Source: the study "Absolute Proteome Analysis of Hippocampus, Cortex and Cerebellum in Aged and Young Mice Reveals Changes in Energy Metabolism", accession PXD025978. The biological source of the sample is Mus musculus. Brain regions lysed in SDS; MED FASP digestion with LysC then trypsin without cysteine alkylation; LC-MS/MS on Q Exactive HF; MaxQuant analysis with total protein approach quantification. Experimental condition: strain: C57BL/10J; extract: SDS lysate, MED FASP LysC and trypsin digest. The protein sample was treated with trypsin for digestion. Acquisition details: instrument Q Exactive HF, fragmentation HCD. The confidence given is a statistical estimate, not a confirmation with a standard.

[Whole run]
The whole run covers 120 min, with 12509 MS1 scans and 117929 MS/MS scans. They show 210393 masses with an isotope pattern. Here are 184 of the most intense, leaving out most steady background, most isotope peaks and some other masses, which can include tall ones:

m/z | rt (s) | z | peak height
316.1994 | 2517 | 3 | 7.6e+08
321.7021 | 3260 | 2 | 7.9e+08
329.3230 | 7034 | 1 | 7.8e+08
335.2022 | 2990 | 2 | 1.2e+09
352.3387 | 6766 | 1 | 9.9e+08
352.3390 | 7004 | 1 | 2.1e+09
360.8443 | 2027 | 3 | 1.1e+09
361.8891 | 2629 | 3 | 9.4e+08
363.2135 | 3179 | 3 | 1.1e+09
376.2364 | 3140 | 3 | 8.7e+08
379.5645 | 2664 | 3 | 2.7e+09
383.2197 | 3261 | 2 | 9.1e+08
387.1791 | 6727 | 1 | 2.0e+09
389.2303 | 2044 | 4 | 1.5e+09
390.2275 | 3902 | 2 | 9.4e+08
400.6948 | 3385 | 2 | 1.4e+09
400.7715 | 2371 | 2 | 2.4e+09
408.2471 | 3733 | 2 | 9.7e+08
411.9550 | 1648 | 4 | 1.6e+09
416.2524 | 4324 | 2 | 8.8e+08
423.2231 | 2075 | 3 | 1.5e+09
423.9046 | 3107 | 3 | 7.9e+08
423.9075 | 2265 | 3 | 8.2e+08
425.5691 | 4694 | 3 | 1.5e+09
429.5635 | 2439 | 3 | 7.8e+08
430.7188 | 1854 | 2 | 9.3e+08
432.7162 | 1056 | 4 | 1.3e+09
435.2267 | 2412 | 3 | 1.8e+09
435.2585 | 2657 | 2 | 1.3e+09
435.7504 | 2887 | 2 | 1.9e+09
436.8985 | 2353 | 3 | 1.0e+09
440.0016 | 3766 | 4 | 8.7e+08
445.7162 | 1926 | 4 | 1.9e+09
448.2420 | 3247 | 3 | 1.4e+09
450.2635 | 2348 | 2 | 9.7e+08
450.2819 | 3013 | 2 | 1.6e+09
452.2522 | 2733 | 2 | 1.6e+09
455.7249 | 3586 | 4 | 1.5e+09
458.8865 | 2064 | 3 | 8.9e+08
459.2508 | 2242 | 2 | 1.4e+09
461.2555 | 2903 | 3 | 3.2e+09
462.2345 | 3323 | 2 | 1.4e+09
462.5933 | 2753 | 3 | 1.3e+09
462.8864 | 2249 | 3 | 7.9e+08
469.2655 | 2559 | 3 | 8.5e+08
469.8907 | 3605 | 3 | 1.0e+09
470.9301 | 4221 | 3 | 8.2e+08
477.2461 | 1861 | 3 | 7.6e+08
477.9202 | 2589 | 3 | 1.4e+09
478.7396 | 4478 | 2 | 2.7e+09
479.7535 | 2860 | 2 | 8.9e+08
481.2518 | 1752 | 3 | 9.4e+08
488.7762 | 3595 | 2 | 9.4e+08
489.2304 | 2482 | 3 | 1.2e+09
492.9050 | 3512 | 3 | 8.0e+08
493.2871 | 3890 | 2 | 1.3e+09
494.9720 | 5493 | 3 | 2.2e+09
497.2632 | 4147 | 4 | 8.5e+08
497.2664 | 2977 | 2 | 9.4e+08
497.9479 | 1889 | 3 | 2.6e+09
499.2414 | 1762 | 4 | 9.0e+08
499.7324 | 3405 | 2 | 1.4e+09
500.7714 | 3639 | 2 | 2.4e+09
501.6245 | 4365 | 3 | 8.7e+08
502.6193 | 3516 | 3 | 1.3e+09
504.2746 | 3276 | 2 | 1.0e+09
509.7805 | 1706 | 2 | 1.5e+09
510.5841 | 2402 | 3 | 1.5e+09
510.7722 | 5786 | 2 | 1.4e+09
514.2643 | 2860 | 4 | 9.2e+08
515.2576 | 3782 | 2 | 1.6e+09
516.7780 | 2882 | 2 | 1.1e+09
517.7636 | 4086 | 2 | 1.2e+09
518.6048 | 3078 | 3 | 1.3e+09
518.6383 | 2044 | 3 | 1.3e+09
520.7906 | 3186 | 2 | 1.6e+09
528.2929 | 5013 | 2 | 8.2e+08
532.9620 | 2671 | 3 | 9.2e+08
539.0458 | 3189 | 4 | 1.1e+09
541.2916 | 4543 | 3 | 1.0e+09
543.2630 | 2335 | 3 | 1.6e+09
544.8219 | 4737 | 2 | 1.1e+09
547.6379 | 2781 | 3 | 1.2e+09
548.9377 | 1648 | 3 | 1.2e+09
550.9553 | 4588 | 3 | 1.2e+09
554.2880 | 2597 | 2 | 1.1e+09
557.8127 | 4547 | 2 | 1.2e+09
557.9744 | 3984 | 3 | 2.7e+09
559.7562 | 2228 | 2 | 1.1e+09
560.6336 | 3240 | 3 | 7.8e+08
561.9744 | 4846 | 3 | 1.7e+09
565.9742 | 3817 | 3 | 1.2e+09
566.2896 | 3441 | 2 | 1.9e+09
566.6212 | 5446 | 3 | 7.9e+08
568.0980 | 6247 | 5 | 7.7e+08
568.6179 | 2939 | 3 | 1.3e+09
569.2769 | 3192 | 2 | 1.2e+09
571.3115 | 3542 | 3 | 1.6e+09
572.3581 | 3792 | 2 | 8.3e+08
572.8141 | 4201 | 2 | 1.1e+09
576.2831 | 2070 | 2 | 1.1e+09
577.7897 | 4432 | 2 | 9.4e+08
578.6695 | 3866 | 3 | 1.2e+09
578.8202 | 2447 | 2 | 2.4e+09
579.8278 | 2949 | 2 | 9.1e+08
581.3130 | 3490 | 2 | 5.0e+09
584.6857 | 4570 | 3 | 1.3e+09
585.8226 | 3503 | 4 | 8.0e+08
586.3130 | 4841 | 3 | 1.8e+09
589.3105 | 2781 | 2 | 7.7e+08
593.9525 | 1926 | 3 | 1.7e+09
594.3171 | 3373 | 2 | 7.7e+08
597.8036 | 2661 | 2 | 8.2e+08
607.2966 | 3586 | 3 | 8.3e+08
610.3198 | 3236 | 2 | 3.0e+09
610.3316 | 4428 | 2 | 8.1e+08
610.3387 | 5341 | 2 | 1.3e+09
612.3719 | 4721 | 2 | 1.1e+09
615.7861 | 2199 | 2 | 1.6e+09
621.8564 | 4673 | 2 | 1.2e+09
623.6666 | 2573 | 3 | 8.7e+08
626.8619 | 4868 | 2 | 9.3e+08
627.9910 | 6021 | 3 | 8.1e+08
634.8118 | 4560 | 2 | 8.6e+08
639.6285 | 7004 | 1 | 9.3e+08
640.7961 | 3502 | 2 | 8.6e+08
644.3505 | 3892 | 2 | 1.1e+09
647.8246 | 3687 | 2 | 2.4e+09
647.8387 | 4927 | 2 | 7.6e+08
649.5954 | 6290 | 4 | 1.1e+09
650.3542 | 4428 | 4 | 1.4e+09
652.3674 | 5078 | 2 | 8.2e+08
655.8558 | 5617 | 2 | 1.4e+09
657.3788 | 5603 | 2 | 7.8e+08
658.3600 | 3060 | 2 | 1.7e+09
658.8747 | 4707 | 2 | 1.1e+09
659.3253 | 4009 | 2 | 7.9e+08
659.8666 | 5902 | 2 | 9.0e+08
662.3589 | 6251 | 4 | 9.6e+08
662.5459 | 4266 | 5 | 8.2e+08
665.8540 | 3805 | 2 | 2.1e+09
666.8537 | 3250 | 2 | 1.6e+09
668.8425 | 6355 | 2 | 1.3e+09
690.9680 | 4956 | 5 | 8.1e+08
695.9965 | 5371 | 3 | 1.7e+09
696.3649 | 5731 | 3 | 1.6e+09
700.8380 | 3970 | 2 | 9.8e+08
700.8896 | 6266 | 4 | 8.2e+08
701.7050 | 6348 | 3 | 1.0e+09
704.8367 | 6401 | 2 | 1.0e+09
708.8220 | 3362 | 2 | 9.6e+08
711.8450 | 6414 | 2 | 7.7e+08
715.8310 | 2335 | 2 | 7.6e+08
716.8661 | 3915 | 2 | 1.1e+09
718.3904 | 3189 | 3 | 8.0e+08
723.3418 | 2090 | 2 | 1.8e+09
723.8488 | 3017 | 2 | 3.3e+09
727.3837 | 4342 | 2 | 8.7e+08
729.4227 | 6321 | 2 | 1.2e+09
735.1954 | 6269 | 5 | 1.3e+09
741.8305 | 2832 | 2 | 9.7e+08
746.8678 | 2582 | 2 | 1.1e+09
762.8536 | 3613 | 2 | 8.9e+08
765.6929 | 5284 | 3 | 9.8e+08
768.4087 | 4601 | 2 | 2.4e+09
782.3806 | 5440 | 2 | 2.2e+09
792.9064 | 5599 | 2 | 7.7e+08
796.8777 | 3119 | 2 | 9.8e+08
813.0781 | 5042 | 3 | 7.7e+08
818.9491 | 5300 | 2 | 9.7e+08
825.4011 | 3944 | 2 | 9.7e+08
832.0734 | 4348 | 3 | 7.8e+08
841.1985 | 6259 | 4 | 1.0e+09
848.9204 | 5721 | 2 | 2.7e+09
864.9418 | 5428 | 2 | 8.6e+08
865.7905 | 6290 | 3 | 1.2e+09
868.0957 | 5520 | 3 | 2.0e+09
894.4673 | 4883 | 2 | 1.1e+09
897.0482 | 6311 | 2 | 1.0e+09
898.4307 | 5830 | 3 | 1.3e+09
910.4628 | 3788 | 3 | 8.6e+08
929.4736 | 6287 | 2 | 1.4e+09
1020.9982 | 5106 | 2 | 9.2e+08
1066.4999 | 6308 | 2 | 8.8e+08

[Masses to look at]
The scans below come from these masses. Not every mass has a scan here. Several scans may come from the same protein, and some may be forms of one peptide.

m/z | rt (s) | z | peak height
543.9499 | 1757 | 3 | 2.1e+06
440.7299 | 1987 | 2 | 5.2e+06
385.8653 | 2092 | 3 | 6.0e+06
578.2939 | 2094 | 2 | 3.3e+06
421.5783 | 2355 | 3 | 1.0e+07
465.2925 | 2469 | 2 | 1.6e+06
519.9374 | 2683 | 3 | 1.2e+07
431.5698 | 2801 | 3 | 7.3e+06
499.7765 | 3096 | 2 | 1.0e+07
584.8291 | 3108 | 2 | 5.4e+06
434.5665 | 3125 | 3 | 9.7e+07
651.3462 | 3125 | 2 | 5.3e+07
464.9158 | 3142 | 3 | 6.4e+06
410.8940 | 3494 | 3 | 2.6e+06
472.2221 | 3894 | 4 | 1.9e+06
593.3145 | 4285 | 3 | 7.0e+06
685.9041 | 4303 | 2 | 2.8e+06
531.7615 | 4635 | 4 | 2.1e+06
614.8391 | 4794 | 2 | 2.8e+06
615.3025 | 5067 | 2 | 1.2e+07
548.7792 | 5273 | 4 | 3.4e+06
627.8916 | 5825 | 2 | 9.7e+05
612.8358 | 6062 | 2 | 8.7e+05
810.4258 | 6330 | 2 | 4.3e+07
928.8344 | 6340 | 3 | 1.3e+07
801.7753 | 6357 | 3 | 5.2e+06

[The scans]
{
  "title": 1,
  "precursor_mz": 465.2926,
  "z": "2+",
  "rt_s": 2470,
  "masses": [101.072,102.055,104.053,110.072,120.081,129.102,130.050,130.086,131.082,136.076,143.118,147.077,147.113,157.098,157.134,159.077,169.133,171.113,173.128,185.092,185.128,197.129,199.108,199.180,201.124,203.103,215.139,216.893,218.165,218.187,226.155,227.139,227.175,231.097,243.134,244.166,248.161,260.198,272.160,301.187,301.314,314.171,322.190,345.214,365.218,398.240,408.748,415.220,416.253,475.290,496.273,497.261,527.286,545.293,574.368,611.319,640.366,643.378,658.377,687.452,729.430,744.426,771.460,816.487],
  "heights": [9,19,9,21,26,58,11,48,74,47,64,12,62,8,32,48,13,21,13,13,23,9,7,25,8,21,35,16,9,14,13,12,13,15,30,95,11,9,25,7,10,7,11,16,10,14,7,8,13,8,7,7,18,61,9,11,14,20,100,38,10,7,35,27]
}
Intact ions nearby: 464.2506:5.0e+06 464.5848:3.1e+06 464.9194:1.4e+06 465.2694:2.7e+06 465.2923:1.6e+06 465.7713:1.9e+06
Likeliest peptide: LELSRLAK (55%)
Protein: Neurexin-1 (Nrxn1, Q9CS84) (or a close relative), if the peptide is right
Assignments: 102.055 imm(E); 129.102 y1-H2O; 130.086 y1-NH3; 147.113 y1; 201.124 y2-NH3; 215.139 a2; 243.134 b2; 408.748 y7++; 574.368 y5; 687.452 y6; 816.487 y7

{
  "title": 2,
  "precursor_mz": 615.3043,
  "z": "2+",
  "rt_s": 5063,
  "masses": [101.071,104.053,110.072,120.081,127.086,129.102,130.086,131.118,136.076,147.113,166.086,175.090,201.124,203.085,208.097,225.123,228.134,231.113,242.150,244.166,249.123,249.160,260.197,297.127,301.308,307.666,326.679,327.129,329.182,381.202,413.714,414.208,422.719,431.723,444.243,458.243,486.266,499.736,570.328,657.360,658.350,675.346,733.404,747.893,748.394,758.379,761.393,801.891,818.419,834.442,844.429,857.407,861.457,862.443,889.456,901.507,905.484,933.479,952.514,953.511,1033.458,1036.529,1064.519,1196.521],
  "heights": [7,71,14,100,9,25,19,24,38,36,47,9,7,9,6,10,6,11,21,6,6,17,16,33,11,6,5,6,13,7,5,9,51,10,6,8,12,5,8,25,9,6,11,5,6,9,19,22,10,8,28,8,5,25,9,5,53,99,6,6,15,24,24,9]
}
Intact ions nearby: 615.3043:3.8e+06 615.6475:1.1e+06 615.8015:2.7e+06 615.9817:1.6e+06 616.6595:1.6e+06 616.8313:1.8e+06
Likeliest peptide: RISEQFTAMF (99%)
Protein: Tubulin beta-2A chain (Tubb2a, Q7TMM9) (or a close relative)
Assignments: 101.071 imm(Q); 104.053 imm(M); 120.081 imm(F); 166.086 y1; 175.090 int AM-CO; 201.124 int IS; 203.085 int AM; 231.113 int FT-H2O; 249.123 int FT; 297.127 y2; 307.666 b5++; 381.202 b6++; 422.719 b7-H2O++; 431.723 b7++; 486.266 b4; 733.404 a6; 761.393 b6; 834.442 a7; 844.429 b7-H2O; 862.443 b7; 905.484 a8; 933.479 b8; 1036.529 a9; 1064.519 b9

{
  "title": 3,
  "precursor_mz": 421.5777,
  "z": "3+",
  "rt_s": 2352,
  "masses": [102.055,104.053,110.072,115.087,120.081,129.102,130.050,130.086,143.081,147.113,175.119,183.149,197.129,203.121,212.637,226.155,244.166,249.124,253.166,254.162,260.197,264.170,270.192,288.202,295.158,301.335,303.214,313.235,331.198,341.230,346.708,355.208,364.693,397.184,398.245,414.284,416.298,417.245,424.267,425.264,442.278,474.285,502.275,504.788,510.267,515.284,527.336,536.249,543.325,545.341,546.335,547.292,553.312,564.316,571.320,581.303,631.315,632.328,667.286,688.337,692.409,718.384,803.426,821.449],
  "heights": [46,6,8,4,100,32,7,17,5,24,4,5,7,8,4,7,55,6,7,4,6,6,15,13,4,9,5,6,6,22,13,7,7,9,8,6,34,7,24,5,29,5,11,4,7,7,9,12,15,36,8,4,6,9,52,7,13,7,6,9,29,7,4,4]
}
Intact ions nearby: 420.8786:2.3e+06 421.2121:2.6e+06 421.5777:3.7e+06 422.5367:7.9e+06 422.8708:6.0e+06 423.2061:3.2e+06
Likeliest peptide: RLATEFELRK (99%)
Protein: CCR4-NOT transcription complex subunit 1 (Cnot1, Q6ZQ08)
Assignments: 102.055 imm(E); 120.081 imm(F); 129.102 y1-H2O; 130.086 y1-NH3; 147.113 y1; 212.637 b4-H2O++; 253.166 b2-NH3; 264.170 y4-H2O++; 270.192 b2; 303.214 y2; 313.235 a3; 341.230 b3; 346.708 y5++; 414.284 a4; 416.298 y3; 424.267 b4-H2O; 442.278 b4; 543.325 a5; 545.341 y4; 553.312 b5-H2O; 571.320 b5; 692.409 y5; 718.384 b6; 821.449 y6

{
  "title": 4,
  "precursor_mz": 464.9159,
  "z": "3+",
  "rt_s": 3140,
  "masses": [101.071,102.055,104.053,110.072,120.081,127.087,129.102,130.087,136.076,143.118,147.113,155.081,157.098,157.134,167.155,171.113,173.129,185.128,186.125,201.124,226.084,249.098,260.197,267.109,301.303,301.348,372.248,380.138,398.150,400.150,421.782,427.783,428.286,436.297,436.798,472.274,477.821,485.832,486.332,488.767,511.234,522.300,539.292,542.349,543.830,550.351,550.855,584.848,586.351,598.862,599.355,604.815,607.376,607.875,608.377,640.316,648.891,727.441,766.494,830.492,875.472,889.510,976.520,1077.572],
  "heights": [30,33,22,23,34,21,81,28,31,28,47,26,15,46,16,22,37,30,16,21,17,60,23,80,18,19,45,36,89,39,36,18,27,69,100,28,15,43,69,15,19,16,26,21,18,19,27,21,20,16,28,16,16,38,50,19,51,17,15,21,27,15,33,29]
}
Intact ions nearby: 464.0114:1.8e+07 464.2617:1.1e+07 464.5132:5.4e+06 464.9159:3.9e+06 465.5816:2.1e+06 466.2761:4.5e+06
Likeliest peptide: IAMTTCEQIVRK (99%)
Protein: CCR4-NOT transcription complex subunit 1 (Cnot1, Q6ZQ08)
Assignments: 101.071 imm(Q); 102.055 imm(E); 104.053 imm(M); 129.102 y1-H2O; 130.087 y1-NH3; 147.113 y1; 157.134 a2; 185.128 b2; 488.767 y8++; 539.292 y9++; 604.815 y10++; 640.316 y11++; 875.472 y7; 976.520 y8; 1077.572 y9

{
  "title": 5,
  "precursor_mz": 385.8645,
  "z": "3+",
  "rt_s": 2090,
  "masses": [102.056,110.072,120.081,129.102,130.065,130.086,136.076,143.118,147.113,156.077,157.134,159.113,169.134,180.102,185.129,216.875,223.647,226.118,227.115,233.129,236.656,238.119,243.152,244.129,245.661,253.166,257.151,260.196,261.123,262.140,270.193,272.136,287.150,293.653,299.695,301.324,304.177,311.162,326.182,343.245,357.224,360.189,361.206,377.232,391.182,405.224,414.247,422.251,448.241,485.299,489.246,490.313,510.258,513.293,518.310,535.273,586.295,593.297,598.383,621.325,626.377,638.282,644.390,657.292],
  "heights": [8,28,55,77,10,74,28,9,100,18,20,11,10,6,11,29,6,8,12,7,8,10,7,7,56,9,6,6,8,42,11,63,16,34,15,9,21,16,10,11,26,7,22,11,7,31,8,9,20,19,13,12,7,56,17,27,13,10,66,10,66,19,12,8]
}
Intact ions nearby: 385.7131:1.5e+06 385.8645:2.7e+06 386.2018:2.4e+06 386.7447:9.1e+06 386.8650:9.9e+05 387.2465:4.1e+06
Likeliest peptide: FRTICSSVDK (99%)
Protein: Histidine--tRNA ligase, cytoplasmic (Hars1, Q61035)
Assignments: 120.081 imm(F); 129.102 y1-H2O; 130.086 y1-NH3; 147.113 y1; 244.129 y2-H2O; 262.140 y2; 287.150 b2-NH3; 304.177 b2; 311.162 b5++; 361.206 y3; 377.232 a3; 405.224 b3; 448.241 y4; 490.313 a4; 518.310 b4; 535.273 y5; 638.282 y6

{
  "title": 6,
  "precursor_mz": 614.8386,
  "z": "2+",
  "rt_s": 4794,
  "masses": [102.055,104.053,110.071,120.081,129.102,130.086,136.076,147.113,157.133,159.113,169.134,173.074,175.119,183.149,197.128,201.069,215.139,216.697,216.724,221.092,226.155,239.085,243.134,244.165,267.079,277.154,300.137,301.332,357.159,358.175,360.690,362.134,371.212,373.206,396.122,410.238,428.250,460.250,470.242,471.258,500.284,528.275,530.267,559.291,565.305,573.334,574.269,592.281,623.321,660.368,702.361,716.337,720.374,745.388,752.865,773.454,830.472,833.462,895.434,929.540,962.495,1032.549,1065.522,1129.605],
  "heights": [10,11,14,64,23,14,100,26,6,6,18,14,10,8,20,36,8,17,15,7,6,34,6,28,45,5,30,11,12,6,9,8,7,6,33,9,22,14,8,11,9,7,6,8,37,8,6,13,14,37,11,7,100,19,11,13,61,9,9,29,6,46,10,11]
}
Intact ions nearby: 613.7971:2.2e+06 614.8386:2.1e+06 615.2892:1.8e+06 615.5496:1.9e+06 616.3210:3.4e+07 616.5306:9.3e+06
Likeliest peptide: VPCVGLSIGVER (99%)
Protein: Histidine--tRNA ligase, cytoplasmic (Hars1, Q61035) (or a close relative)
Assignments: 102.055 imm(E); 169.134 a2; 175.119 y1; 197.128 b2; 300.137 b3; 357.159 int PCVG; 460.250 y4; 470.242 int PCVGL; 565.305 y11++; 573.334 y5; 660.368 y6; 773.454 y7; 830.472 y8; 929.540 y9; 1032.549 y10; 1129.605 y11
Probably co-isolated: YCELPPYLCK/2 at m/z 614.79, with 147.113 y1; 267.079 b2; 396.122 b3; 623.321 y5; 720.374 y6; 833.462 y7; 962.495 y8

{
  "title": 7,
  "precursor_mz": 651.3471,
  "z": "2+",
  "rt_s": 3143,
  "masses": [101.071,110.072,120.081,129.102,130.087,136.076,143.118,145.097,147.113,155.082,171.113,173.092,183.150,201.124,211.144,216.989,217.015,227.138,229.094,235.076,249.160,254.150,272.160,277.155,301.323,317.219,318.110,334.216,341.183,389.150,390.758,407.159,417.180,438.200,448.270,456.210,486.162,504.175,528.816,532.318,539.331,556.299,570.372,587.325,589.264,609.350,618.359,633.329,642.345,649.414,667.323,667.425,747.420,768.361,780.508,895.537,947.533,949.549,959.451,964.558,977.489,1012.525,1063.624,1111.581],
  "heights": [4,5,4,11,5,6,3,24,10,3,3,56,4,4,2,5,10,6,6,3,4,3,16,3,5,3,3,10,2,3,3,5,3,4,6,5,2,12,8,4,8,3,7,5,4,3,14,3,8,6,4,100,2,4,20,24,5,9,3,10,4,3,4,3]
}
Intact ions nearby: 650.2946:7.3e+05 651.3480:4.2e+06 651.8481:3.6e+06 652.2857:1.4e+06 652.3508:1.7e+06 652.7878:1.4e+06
Likeliest peptide: TAVC[Dioxidation]DIPPRGLK (90%)
Protein: Tubulin beta-2A chain (Tubb2a, Q7TMM9) (or a close relative)
Assignments: 129.102 y1-H2O; 130.087 y1-NH3; 143.118 int AV-CO; 145.097 a2; 147.113 y1; 155.082 b2-H2O; 171.113 int AV; 173.092 b2; 183.150 int IP-CO; 211.144 int IP; 235.076 int VC[Dioxidation]; 254.150 b3-H2O; 272.160 b3; 317.219 y3; 334.216 y6++; 389.150 b4-H2O; 390.758 y7++; 407.159 b4; 448.270 y8++; 504.175 b5-H2O; 556.299 y10-H2O++; 570.372 y5; 642.345 precursor-H2O++; 667.425 y6; 780.508 y7; 895.537 y8; 1012.525 y9-H2O

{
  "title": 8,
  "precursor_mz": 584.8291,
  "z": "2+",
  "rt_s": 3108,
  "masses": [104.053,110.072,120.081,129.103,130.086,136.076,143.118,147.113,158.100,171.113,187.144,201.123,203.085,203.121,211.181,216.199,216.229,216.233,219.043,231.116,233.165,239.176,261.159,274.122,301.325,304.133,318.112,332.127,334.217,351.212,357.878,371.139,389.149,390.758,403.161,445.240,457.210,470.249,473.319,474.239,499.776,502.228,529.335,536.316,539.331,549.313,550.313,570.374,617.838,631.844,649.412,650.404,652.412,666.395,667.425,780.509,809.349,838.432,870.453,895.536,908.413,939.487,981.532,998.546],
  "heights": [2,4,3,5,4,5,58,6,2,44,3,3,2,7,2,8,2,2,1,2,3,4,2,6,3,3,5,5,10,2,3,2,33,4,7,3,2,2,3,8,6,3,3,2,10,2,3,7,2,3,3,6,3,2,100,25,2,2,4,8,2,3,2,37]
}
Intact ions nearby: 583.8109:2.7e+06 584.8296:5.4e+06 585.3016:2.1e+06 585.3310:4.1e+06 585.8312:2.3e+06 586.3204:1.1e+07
Compared with scan 7, this peptide measures about 133.04 Da lighter. Shared peaks include scan 7's y1, y5, y6, y6++, y7, y7++ and y8. Shifted by that mass: scan 7's b4 to 274.122 (b3 here).
Likeliest peptide: AVCDIPPRGLK (99%)
Protein: Tubulin beta-2A chain (Tubb2a, Q7TMM9) (or a close relative)
Assignments: 129.103 y1-H2O; 130.086 y1-NH3; 143.118 a2; 147.113 y1; 171.113 b2; 203.085 int VC; 219.043 int CD; 274.122 b3; 318.112 int VCD; 332.127 int CDI; 334.217 y6++; 351.212 int PPR; 371.139 b4-H2O; 389.149 b4; 390.758 y7++; 473.319 y4; 474.239 a5; 499.776 y9++; 502.228 b5; 549.313 y10++; 570.374 y5; 650.404 y6-NH3; 667.425 y6; 780.509 y7; 895.536 y8; 998.546 y9

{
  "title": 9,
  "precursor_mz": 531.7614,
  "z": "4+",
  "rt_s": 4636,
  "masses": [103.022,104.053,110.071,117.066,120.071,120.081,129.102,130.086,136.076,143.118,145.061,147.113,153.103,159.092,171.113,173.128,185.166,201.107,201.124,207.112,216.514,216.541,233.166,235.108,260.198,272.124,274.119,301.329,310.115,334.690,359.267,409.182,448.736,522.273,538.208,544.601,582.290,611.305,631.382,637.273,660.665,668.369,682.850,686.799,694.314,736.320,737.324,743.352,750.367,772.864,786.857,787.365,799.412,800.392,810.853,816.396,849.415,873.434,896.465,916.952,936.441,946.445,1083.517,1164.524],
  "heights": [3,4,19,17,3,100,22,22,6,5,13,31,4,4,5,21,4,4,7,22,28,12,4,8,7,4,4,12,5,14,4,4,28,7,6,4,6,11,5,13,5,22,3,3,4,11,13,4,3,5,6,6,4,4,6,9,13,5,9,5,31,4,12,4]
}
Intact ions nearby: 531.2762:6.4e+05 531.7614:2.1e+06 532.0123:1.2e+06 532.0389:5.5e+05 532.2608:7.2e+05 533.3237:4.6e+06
Likeliest peptide: GSFSLSVRDYDPMHGDVIK selected as M+1 (99%)
Protein: Tyrosine-protein kinase Lyn (Lyn, P25911)
Assignments: 104.053 imm(M); 110.071 imm(H); 117.066 a2; 120.081 imm(F); 129.102 y1-H2O; 130.086 y1-NH3; 136.076 imm(Y); 145.061 b2; 147.113 y1; 173.128 int SL-CO; 201.124 int SL; 207.112 int SF-CO; 235.108 int SF; 260.198 y2; 272.124 int GDV; 274.119 b3-H2O; 310.115 int HGD; 334.690 y6++; 359.267 y3; 409.182 int HGDV; 448.736 y8++; 538.208 int PMHGD; 544.601 y14+++; 582.290 y15+++; 611.305 y16+++; 637.273 int PMHGDV; 668.369 y6; 799.412 y7; 816.396 y14++; 896.465 y8

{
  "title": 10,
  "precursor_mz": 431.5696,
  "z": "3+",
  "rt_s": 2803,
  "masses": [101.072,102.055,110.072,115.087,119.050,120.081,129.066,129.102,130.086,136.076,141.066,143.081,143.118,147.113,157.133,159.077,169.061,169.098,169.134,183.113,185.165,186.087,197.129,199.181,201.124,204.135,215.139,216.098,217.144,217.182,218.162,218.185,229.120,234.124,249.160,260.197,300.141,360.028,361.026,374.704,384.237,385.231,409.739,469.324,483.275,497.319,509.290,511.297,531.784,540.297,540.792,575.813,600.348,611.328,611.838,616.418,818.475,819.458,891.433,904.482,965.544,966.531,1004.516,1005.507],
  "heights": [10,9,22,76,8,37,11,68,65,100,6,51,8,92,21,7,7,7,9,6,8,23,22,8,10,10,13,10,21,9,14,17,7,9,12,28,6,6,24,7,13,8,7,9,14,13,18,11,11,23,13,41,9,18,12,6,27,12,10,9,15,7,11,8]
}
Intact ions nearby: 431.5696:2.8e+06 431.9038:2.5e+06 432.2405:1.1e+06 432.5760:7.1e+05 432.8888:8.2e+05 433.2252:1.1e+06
Likeliest peptide: AAANFSDRSLLK (99%)
Protein: CCR4-NOT transcription complex subunit 1 (Cnot1, Q6ZQ08)
Assignments: 115.087 a2; 120.081 imm(F); 129.102 y1-H2O; 130.086 y1-NH3; 143.081 b2; 147.113 y1; 183.113 int SL-H2O; 186.087 int AN; 201.124 int SL; 260.197 y2; 409.739 y7++; 483.275 y8++; 531.784 y9-NH3++; 540.297 y9++; 575.813 y10++; 611.328 y11++; 616.418 y5; 818.475 y7; 965.544 y8

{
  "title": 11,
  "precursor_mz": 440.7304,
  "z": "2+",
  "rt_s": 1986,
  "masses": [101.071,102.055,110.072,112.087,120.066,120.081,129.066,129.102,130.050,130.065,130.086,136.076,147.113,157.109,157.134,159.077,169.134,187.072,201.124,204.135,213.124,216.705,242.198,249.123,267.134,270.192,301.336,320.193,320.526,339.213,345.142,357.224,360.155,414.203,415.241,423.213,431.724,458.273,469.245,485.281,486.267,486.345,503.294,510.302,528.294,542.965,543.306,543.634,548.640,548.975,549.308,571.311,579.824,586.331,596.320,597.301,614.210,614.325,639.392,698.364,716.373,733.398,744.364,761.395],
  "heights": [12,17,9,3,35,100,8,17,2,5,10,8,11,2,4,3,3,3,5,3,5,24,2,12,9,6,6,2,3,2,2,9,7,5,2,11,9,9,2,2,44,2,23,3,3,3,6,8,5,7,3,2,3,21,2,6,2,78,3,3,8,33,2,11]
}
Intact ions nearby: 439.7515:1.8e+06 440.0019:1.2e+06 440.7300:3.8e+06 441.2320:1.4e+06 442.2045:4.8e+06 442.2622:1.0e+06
Likeliest peptide: RISEQFT (98%)
Protein: Tubulin beta-2A chain (Tubb2a, Q7TMM9) (or a close relative)
Assignments: 101.071 imm(Q); 102.055 y1-H2O; 112.087 imm(R-NH3); 120.066 y1; 120.081 imm(F); 201.124 int IS; 242.198 a2; 249.123 y2-H2O; 267.134 y2; 270.192 b2; 339.213 b3-H2O; 345.142 int SEQ; 357.224 b3; 431.724 precursor-H2O++; 458.273 a4; 469.245 b4-NH3; 486.267 b4; 586.331 a5; 596.320 b5-H2O; 597.301 b5-NH3; 614.325 b5; 733.398 a6; 744.364 b6-NH3; 761.395 b6

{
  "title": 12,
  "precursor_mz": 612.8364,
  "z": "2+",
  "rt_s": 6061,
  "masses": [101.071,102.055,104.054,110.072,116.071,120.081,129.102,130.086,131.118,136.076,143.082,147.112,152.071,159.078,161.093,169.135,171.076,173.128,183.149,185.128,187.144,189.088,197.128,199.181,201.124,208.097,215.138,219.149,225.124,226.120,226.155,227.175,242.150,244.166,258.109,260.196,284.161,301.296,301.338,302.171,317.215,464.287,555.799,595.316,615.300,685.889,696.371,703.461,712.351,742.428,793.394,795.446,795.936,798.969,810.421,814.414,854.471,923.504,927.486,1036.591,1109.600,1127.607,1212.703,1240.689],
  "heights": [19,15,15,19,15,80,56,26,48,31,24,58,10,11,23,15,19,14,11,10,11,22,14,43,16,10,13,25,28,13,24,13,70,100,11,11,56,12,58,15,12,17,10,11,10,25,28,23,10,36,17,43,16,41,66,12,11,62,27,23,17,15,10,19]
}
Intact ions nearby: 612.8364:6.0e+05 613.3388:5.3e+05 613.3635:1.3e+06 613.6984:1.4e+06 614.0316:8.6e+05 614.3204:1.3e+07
Likeliest peptide: STLLNTMFGLK (99%)
Protein: Up-regulator of cell proliferation (Urgcp, Q5NCI0)
Assignments: 104.054 imm(M); 120.081 imm(F); 129.102 y1-H2O; 130.086 y1-NH3; 147.112 y1; 161.093 a2; 171.076 b2-H2O; 189.088 b2; 260.196 y2; 284.161 b3-H2O; 302.171 b3; 317.215 y3; 464.287 y4; 595.316 y5; 696.371 y6; 793.394 y7-NH3; 810.421 y7; 923.504 y8; 1036.591 y9

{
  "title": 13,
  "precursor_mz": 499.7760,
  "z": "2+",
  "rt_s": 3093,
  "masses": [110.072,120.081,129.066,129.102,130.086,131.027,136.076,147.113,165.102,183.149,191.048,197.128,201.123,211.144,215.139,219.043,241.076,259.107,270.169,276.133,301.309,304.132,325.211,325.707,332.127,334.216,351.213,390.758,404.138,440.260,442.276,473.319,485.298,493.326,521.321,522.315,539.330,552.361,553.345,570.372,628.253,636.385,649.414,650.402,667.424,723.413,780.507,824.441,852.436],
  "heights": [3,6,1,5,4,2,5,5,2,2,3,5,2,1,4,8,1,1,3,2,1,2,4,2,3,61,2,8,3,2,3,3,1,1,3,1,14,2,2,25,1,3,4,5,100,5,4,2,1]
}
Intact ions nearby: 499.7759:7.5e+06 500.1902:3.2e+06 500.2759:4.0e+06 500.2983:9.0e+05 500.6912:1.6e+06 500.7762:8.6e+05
Compared with scan 8, this peptide measures about 170.11 Da lighter. Recurring here: scan 8's y1, y4, y5, y6, y6++, y7 and y7++. Moved by the same mass: scan 8's b4 to 219.043 (b2 here), b5 to 332.127 (b3 here).
Likeliest peptide: CDIPPRGLK (99%)
Protein: Tubulin beta-2A chain (Tubb2a, Q7TMM9) (or a close relative)
Assignments: 129.102 y1-H2O; 130.086 y1-NH3; 147.113 y1; 183.149 int IP-CO; 191.048 a2; 211.144 int IP; 219.043 b2; 304.132 a3; 325.707 y6-NH3++; 332.127 b3; 334.216 y6++; 351.213 int PPR; 390.758 y7++; 473.319 y4; 521.321 int PPRGL; 553.345 y5-NH3; 570.372 y5; 650.402 y6-NH3; 667.424 y6; 780.507 y7; 824.441 a8; 852.436 b8

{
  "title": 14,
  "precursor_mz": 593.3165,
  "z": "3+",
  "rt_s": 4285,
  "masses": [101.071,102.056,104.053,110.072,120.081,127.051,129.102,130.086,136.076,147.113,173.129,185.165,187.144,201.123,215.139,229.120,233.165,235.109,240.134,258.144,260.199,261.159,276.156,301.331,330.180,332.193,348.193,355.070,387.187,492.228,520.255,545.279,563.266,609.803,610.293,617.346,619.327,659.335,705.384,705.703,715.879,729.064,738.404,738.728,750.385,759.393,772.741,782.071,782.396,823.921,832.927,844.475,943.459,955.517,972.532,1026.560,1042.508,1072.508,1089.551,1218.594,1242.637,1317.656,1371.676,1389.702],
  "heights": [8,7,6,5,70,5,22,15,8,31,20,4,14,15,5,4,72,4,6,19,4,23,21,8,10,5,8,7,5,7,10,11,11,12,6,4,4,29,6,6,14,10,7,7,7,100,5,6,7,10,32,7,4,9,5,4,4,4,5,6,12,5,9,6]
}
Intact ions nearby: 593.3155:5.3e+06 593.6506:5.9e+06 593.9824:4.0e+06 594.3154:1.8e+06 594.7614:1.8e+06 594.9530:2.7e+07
Likeliest peptide: IFSIVEQRLEASEEK (99%)
Protein: Histidine--tRNA ligase, cytoplasmic (Hars1, Q61035)
Assignments: 101.071 imm(Q); 102.056 imm(E); 120.081 imm(F); 129.102 y1-H2O; 130.086 y1-NH3; 147.113 y1; 173.129 int SI-CO; 201.123 int SI; 229.120 int VE; 233.165 a2; 235.109 int FS; 258.144 y2-H2O; 261.159 b2; 276.156 y2; 330.180 b3-H2O; 348.193 b3; 387.187 y3-H2O; 492.228 y4; 545.279 y9++; 563.266 y5; 609.803 y10++; 659.335 y11++; 715.879 y12++; 750.385 y13-H2O++; 759.393 y13++; 823.921 y14-H2O++; 832.927 y14++; 1089.551 y9; 1218.594 y10; 1317.656 y11

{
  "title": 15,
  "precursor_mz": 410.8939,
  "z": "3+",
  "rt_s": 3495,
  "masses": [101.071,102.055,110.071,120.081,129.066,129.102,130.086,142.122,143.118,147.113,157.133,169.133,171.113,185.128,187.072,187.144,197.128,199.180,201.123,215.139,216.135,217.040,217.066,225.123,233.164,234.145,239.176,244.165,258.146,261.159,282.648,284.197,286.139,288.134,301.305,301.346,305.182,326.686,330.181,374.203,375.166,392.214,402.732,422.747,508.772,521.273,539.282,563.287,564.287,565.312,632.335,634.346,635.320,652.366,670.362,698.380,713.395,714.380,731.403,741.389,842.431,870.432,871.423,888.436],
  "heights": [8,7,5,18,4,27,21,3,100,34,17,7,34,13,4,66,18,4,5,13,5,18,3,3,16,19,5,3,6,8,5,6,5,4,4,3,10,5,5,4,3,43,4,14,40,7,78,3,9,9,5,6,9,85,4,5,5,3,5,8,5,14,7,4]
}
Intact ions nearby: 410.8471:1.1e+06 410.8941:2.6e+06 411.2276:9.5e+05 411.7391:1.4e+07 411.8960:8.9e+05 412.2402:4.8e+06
Likeliest peptide: TLGDLVREAEK (99%)
Protein: Gag-Pol polyprotein (gag-pro-pol, G4V4Z1)
Assignments: 102.055 imm(E); 129.102 y1-H2O; 130.086 y1-NH3; 147.113 y1; 187.144 a2; 197.128 b2-H2O; 215.139 b2; 244.165 a3; 258.146 y2-H2O; 286.139 int LGD; 422.747 y7++; 508.772 y9++; 565.312 y10++; 632.335 y5; 713.395 y6-H2O; 714.380 y6-NH3; 731.403 y6
Probably co-isolated: GLLFSASK/2 at m/z 411.74, with 171.113 b2; 234.145 y2; 284.197 b3; 305.182 y3; 392.214 y4; 539.282 y5; 652.366 y6

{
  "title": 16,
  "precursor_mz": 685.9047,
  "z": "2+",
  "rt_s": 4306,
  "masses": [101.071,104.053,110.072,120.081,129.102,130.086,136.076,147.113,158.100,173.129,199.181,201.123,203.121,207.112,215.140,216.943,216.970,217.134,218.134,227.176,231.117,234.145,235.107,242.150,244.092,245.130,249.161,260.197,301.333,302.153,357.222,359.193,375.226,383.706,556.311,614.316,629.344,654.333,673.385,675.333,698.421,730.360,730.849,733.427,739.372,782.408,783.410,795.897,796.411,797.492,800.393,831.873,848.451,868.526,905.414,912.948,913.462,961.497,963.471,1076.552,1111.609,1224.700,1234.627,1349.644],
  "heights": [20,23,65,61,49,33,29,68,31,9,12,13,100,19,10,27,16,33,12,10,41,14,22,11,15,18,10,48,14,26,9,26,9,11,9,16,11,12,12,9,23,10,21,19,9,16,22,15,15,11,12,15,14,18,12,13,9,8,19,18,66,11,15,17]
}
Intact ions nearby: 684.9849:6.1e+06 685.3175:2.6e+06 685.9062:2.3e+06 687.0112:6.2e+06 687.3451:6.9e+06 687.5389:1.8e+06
Likeliest peptide: LSRILDVAQDLK (99%)
Protein: CCR4-NOT transcription complex subunit 1 (Cnot1, Q6ZQ08)
Assignments: 101.071 imm(Q); 129.102 y1-H2O; 130.086 y1-NH3; 147.113 y1; 173.129 a2; 201.123 b2; 260.197 y2; 357.222 b3; 375.226 y3; 556.311 b10++; 673.385 y6; 698.421 b6; 797.492 b7; 868.526 b8; 1111.609 b10; 1224.700 b11

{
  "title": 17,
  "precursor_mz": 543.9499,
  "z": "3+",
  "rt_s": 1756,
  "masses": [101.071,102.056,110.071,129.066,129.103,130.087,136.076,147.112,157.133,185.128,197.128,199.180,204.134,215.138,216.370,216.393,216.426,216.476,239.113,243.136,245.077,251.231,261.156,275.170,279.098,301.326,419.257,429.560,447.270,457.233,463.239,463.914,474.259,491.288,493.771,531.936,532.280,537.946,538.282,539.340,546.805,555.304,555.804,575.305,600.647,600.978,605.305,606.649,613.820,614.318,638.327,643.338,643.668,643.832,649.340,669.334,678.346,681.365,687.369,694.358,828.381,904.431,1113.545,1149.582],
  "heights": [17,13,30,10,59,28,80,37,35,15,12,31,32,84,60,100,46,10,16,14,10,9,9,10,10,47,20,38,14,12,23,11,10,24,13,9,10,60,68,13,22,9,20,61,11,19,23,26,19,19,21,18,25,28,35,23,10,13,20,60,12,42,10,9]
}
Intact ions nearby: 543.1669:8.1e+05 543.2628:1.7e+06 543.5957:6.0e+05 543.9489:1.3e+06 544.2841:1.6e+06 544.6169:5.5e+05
Likeliest peptide: EITHYIRGGEAQAGK (99%)
Protein: Mitogen-activated protein kinase kinase kinase 4 (Map3k4, O08648)
Assignments: 101.071 imm(Q); 102.056 a1; 110.071 imm(H); 129.066 int AG; 129.103 y1-H2O; 130.087 y1-NH3; 136.076 imm(Y); 147.112 y1; 204.134 y2; 215.138 a2; 239.113 int TH; 243.136 b2; 275.170 y3; 429.560 y12+++; 457.233 y5-NH3; 463.239 y13+++; 474.259 y5; 493.771 y10++; 537.946 precursor-H2O+++; 538.282 precursor-NH3+++; 575.305 y11++; 605.305 b11-H2O++; 614.318 b11++; 643.832 y12++; 669.334 b12-H2O++; 678.346 b12++; 694.358 y13++; 1149.582 y11

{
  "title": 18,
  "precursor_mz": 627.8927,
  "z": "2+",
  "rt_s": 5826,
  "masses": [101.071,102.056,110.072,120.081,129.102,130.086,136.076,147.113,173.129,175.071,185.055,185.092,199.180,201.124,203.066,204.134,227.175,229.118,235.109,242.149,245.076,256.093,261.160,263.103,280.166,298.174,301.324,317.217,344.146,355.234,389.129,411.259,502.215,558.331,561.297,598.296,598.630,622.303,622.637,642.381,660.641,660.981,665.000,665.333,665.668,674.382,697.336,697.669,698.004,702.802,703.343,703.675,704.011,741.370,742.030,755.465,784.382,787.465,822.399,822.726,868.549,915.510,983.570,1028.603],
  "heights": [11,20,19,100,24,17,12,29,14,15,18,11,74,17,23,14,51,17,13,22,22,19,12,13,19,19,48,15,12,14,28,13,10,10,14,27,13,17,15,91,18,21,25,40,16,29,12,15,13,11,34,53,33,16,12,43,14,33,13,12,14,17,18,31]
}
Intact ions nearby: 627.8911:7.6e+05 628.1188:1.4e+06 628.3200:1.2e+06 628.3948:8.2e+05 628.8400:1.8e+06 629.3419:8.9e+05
Likeliest peptide: IILQLLNAATGK (99%)
Protein: Mitogen-activated protein kinase kinase kinase 4 (Map3k4, O08648)
Assignments: 101.071 imm(Q); 129.102 y1-H2O; 130.086 y1-NH3; 147.113 y1; 199.180 a2; 204.134 y2; 227.175 b2; 355.234 int ILQ; 561.297 y6; 674.382 y7; 787.465 y8; 1028.603 y10
Probably co-isolated: DSADLLPLDGLK/2 at m/z 628.84, with 203.066 b2; 317.217 y3; 389.129 b4; 502.215 b5; 642.381 y6; 755.465 y7; 868.549 y8; 983.570 y9

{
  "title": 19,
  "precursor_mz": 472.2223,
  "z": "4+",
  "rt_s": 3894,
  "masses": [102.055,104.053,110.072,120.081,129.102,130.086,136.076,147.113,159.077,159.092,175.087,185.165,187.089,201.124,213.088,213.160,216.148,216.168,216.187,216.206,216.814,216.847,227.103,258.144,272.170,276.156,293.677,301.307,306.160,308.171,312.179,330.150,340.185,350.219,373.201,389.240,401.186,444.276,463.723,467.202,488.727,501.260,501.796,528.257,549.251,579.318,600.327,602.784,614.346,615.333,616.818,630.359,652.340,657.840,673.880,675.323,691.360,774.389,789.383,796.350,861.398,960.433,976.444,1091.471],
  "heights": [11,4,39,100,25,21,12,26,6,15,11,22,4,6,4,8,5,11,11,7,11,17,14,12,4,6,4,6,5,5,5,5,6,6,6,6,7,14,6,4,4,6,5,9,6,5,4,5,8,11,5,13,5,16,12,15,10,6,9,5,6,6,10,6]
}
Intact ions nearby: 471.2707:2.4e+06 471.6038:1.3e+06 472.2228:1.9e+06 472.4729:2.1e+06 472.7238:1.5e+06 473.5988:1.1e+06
Likeliest peptide: FWNHEFVHCAPEIEK (90%)
Protein: CCR4-NOT transcription complex subunit 1 (Cnot1, Q6ZQ08)
Assignments: 102.055 imm(E); 110.072 imm(H); 120.081 imm(F); 129.102 y1-H2O; 130.086 y1-NH3; 147.113 y1; 159.092 imm(W); 227.103 int PE; 258.144 y2-H2O; 276.156 y2; 306.160 a2; 308.171 y5++; 340.185 int PEI; 389.240 y3; 463.723 y8++; 501.260 y4-NH3; 549.251 b8++; 615.333 y5; 789.383 y7; 861.398 y14-NH3++; 960.433 b7

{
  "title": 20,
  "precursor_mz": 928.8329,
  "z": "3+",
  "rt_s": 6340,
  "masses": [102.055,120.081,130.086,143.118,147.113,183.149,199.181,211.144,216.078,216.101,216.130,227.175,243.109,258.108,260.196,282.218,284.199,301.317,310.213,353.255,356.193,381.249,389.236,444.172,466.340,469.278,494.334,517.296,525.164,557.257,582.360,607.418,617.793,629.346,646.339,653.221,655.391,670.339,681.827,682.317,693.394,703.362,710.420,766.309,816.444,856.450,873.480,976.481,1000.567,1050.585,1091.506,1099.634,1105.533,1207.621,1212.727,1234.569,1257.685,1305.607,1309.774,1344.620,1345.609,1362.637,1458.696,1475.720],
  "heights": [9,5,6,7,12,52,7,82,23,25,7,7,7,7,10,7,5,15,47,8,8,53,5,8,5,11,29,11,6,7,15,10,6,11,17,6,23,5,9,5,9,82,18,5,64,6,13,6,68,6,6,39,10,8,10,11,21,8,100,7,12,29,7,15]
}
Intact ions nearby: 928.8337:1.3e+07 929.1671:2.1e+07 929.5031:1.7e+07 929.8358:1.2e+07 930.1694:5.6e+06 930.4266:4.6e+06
Likeliest peptide: LLNQLQYCEEAGIPLVAIIGEQELK (99%)
Protein: Histidine--tRNA ligase, cytoplasmic (Hars1, Q61035)
Assignments: 102.055 imm(E); 130.086 y1-NH3; 147.113 y1; 183.149 int IP-CO; 199.181 a2; 211.144 int IP; 227.175 b2; 243.109 int NQ; 258.108 int EQ; 260.196 y2; 284.199 int LVA; 310.213 int PLV; 356.193 int LNQ; 381.249 int GIPL; 389.236 y3; 444.172 int GEQE; 469.278 b4; 494.334 int PLVAI; 517.296 y4; 525.164 int YCEE; 582.360 b5; 607.418 int PLVAII; 646.339 y5; 655.391 y12++; 693.394 b6-NH3; 703.362 y6; 710.420 b6; 816.444 y7; 856.450 b7-NH3; 873.480 b7; 976.481 b8; 1000.567 y9; 1099.634 y10; 1105.533 b9; 1212.727 y11; 1234.569 b10; 1305.607 b11; 1309.774 y12; 1344.620 b12-H2O; 1345.609 b12-NH3; 1362.637 b12; 1458.696 b13-NH3; 1475.720 b13

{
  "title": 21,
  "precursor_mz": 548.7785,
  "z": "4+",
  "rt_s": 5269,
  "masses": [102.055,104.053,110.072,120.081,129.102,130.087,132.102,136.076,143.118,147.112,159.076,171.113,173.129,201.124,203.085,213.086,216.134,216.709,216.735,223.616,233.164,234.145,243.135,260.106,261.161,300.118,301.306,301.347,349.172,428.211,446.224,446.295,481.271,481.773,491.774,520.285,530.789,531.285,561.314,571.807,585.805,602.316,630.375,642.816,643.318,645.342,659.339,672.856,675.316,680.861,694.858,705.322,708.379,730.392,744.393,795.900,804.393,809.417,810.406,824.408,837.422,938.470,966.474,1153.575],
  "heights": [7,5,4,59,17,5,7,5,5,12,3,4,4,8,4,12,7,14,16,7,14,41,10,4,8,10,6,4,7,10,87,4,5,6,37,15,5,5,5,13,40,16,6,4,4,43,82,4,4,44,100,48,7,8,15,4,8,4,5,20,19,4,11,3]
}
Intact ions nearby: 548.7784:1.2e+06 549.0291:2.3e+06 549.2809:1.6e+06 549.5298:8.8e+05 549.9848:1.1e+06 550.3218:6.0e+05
Likeliest peptide: VNDRRILDGMFAVCGVPDSK (99%)
Protein: Histidine--tRNA ligase, cytoplasmic (Hars1, Q61035)
Assignments: 104.053 imm(M); 120.081 imm(F); 129.102 y1-H2O; 130.087 y1-NH3; 143.118 int AV-CO; 147.112 y1; 171.113 int AV; 203.085 int VC; 213.086 int PD; 216.134 y2-H2O; 223.616 y4++; 234.145 y2; 260.106 int VCG; 300.118 int PDS; 349.172 y3; 428.211 y4-H2O; 446.224 y4; 491.774 b8++; 520.285 b9++; 585.805 b10++; 602.316 y6; 659.339 b11++; 694.858 b12++; 705.322 y7; 744.393 b13++; 795.900 b14++; 804.393 y8; 824.408 b15++; 1153.575 b10-NH3

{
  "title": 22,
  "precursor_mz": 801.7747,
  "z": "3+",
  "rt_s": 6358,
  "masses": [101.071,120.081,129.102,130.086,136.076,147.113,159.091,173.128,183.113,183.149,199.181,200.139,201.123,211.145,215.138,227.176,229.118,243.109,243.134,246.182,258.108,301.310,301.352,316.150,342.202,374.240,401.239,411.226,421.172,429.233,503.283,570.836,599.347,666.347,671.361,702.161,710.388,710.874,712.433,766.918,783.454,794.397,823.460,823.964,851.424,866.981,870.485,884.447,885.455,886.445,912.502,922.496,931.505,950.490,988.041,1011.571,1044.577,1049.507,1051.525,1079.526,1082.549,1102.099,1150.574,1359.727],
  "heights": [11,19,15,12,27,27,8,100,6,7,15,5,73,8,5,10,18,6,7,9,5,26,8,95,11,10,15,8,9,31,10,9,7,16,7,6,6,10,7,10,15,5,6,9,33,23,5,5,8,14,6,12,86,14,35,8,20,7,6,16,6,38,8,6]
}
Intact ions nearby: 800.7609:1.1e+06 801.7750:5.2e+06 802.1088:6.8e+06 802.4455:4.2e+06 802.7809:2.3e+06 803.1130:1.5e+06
Likeliest peptide: SLDLIESLLRLAEVGQYEQVK (99%)
Protein: CCR4-NOT transcription complex subunit 1 (Cnot1, Q6ZQ08)
Assignments: 101.071 imm(Q); 129.102 y1-H2O; 130.086 y1-NH3; 136.076 imm(Y); 147.113 y1; 173.128 a2; 183.113 b2-H2O; 199.181 int LI-CO; 201.123 b2; 215.138 int IE-CO; 227.176 int LI; 229.118 int LD; 243.134 int IE; 246.182 y2; 258.108 int EQ; 316.150 b3; 342.202 int LDL; 374.240 y3; 401.239 a4; 411.226 b4-H2O; 421.172 int QYE; 429.233 b4; 503.283 y4; 570.836 b10++; 666.347 y5; 671.361 b6; 710.388 y12++; 766.918 y13++; 794.397 y6; 823.460 y14++; 823.964 y14++ isotope; 851.424 y7; 866.981 y15++; 922.496 y16-H2O++; 931.505 y16++; 950.490 y8; 988.041 y17++; 1044.577 y18++; 1079.526 y9; 1102.099 y19++; 1150.574 y10

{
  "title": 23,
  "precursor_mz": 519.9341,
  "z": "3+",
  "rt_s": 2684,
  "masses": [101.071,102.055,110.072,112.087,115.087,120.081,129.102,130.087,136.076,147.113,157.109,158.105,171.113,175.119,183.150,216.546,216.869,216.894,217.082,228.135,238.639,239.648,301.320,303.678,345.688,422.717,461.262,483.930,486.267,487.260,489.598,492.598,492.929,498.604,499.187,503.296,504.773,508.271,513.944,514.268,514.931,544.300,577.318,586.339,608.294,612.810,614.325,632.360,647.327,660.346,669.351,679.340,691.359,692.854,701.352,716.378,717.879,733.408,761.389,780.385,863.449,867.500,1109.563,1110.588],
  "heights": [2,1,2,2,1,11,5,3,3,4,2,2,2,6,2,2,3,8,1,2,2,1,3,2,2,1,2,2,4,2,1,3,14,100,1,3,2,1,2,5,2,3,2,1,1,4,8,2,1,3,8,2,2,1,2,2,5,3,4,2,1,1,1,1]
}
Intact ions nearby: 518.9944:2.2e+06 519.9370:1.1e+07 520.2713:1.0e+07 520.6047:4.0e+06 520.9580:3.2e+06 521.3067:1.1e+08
Against scan 11, the neutral mass is about 677.33 Da heavier. Recurring here: that scan's b4, b5 and b6.
Likeliest peptide: RISEQFTAM[Oxidation]FRR (99%)
Protein: Tubulin beta-2A chain (Tubb2a, Q7TMM9) (or a close relative)
Assignments: 101.071 imm(Q); 102.055 imm(E); 112.087 imm(R-NH3); 120.081 imm(F); 157.109 y1-H2O; 175.119 y1; 239.648 y3++; 422.717 b7-H2O++; 461.262 y3-NH3; 486.267 b4; 498.604 precursor-CH4SO+++; 608.294 y4-NH3; 614.325 b5; 632.360 y5-CH4SO; 669.351 y11-CH4SO++; 679.340 y5-NH3; 701.352 y11++; 733.408 y6-CH4SO; 761.389 b6; 780.385 y6-NH3

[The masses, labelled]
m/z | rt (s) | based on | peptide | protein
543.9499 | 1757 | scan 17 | EITHYIRGGEAQAGK | Map3k4
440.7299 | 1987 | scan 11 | RISEQFT | Tubb2a (or a close relative)
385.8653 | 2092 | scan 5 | FRTICSSVDK | Hars1
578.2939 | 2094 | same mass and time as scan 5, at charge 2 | FRTICSSVDK | Hars1
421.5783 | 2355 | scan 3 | RLATEFELRK | Cnot1
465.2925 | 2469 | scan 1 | LELSRLAK (uncertain) | Nrxn1 (or a close relative), if the peptide is right
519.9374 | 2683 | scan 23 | RISEQFTAM[Oxidation]FRR | Tubb2a (or a close relative)
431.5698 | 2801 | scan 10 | AAANFSDRSLLK | Cnot1
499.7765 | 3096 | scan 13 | CDIPPRGLK | Tubb2a (or a close relative)
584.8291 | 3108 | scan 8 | AVCDIPPRGLK | Tubb2a (or a close relative)
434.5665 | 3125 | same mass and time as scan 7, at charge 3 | TAVC[Dioxidation]DIPPRGLK | Tubb2a (or a close relative)
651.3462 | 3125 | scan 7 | TAVC[Dioxidation]DIPPRGLK | Tubb2a (or a close relative)
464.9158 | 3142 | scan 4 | IAMTTCEQIVRK | Cnot1
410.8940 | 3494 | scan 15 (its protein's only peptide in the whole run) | TLGDLVREAEK | gag-pro-pol (rests on one peptide)
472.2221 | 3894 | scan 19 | FWNHEFVHCAPEIEK | Cnot1
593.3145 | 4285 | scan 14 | IFSIVEQRLEASEEK | Hars1
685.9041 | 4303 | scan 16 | LSRILDVAQDLK | Cnot1
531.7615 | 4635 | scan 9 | GSFSLSVRDYDPMHGDVIK selected as M+1 | Lyn
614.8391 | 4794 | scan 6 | VPCVGLSIGVER | Hars1 (or a close relative)
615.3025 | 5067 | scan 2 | RISEQFTAMF | Tubb2a (or a close relative)
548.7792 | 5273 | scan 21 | VNDRRILDGMFAVCGVPDSK | Hars1
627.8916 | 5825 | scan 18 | IILQLLNAATGK | Map3k4
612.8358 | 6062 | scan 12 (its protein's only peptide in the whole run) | STLLNTMFGLK | Urgcp (rests on one peptide)
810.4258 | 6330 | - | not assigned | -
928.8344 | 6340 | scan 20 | LLNQLQYCEEAGIPLVAIIGEQELK | Hars1
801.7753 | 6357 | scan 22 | SLDLIESLLRLAEVGQYEQVK | Cnot1

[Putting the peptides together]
- Scans 2, 7, 8, 11, 13 and 23: 6 peptides of Tubulin beta-2A chain (Tubb2a, Q7TMM9). These scans cover residues 351-362 and 380-391 of its 445 residues. Each could also come from a close relative.
- Scans 3, 4, 10, 16, 19 and 22: 6 peptides of CCR4-NOT transcription complex subunit 1 (Cnot1, Q6ZQ08). These scans cover residues 450-470, 557-568, 1181-1192, 1414-1425, 1521-1530 and 2336-2350 of its 2375 residues.
- Scans 5, 6, 14, 20 and 21: 5 peptides of Histidine--tRNA ligase, cytoplasmic (Hars1, Q61035). These scans cover residues 211-240, 377-403 and 448-472 of its 509 residues. 1 of the peptides could also come from a close relative.
- Scans 17 and 18: 2 peptides of Mitogen-activated protein kinase kinase kinase 4 (Map3k4, O08648). These scans cover residues 726-740 and 866-877 of its 1597 residues.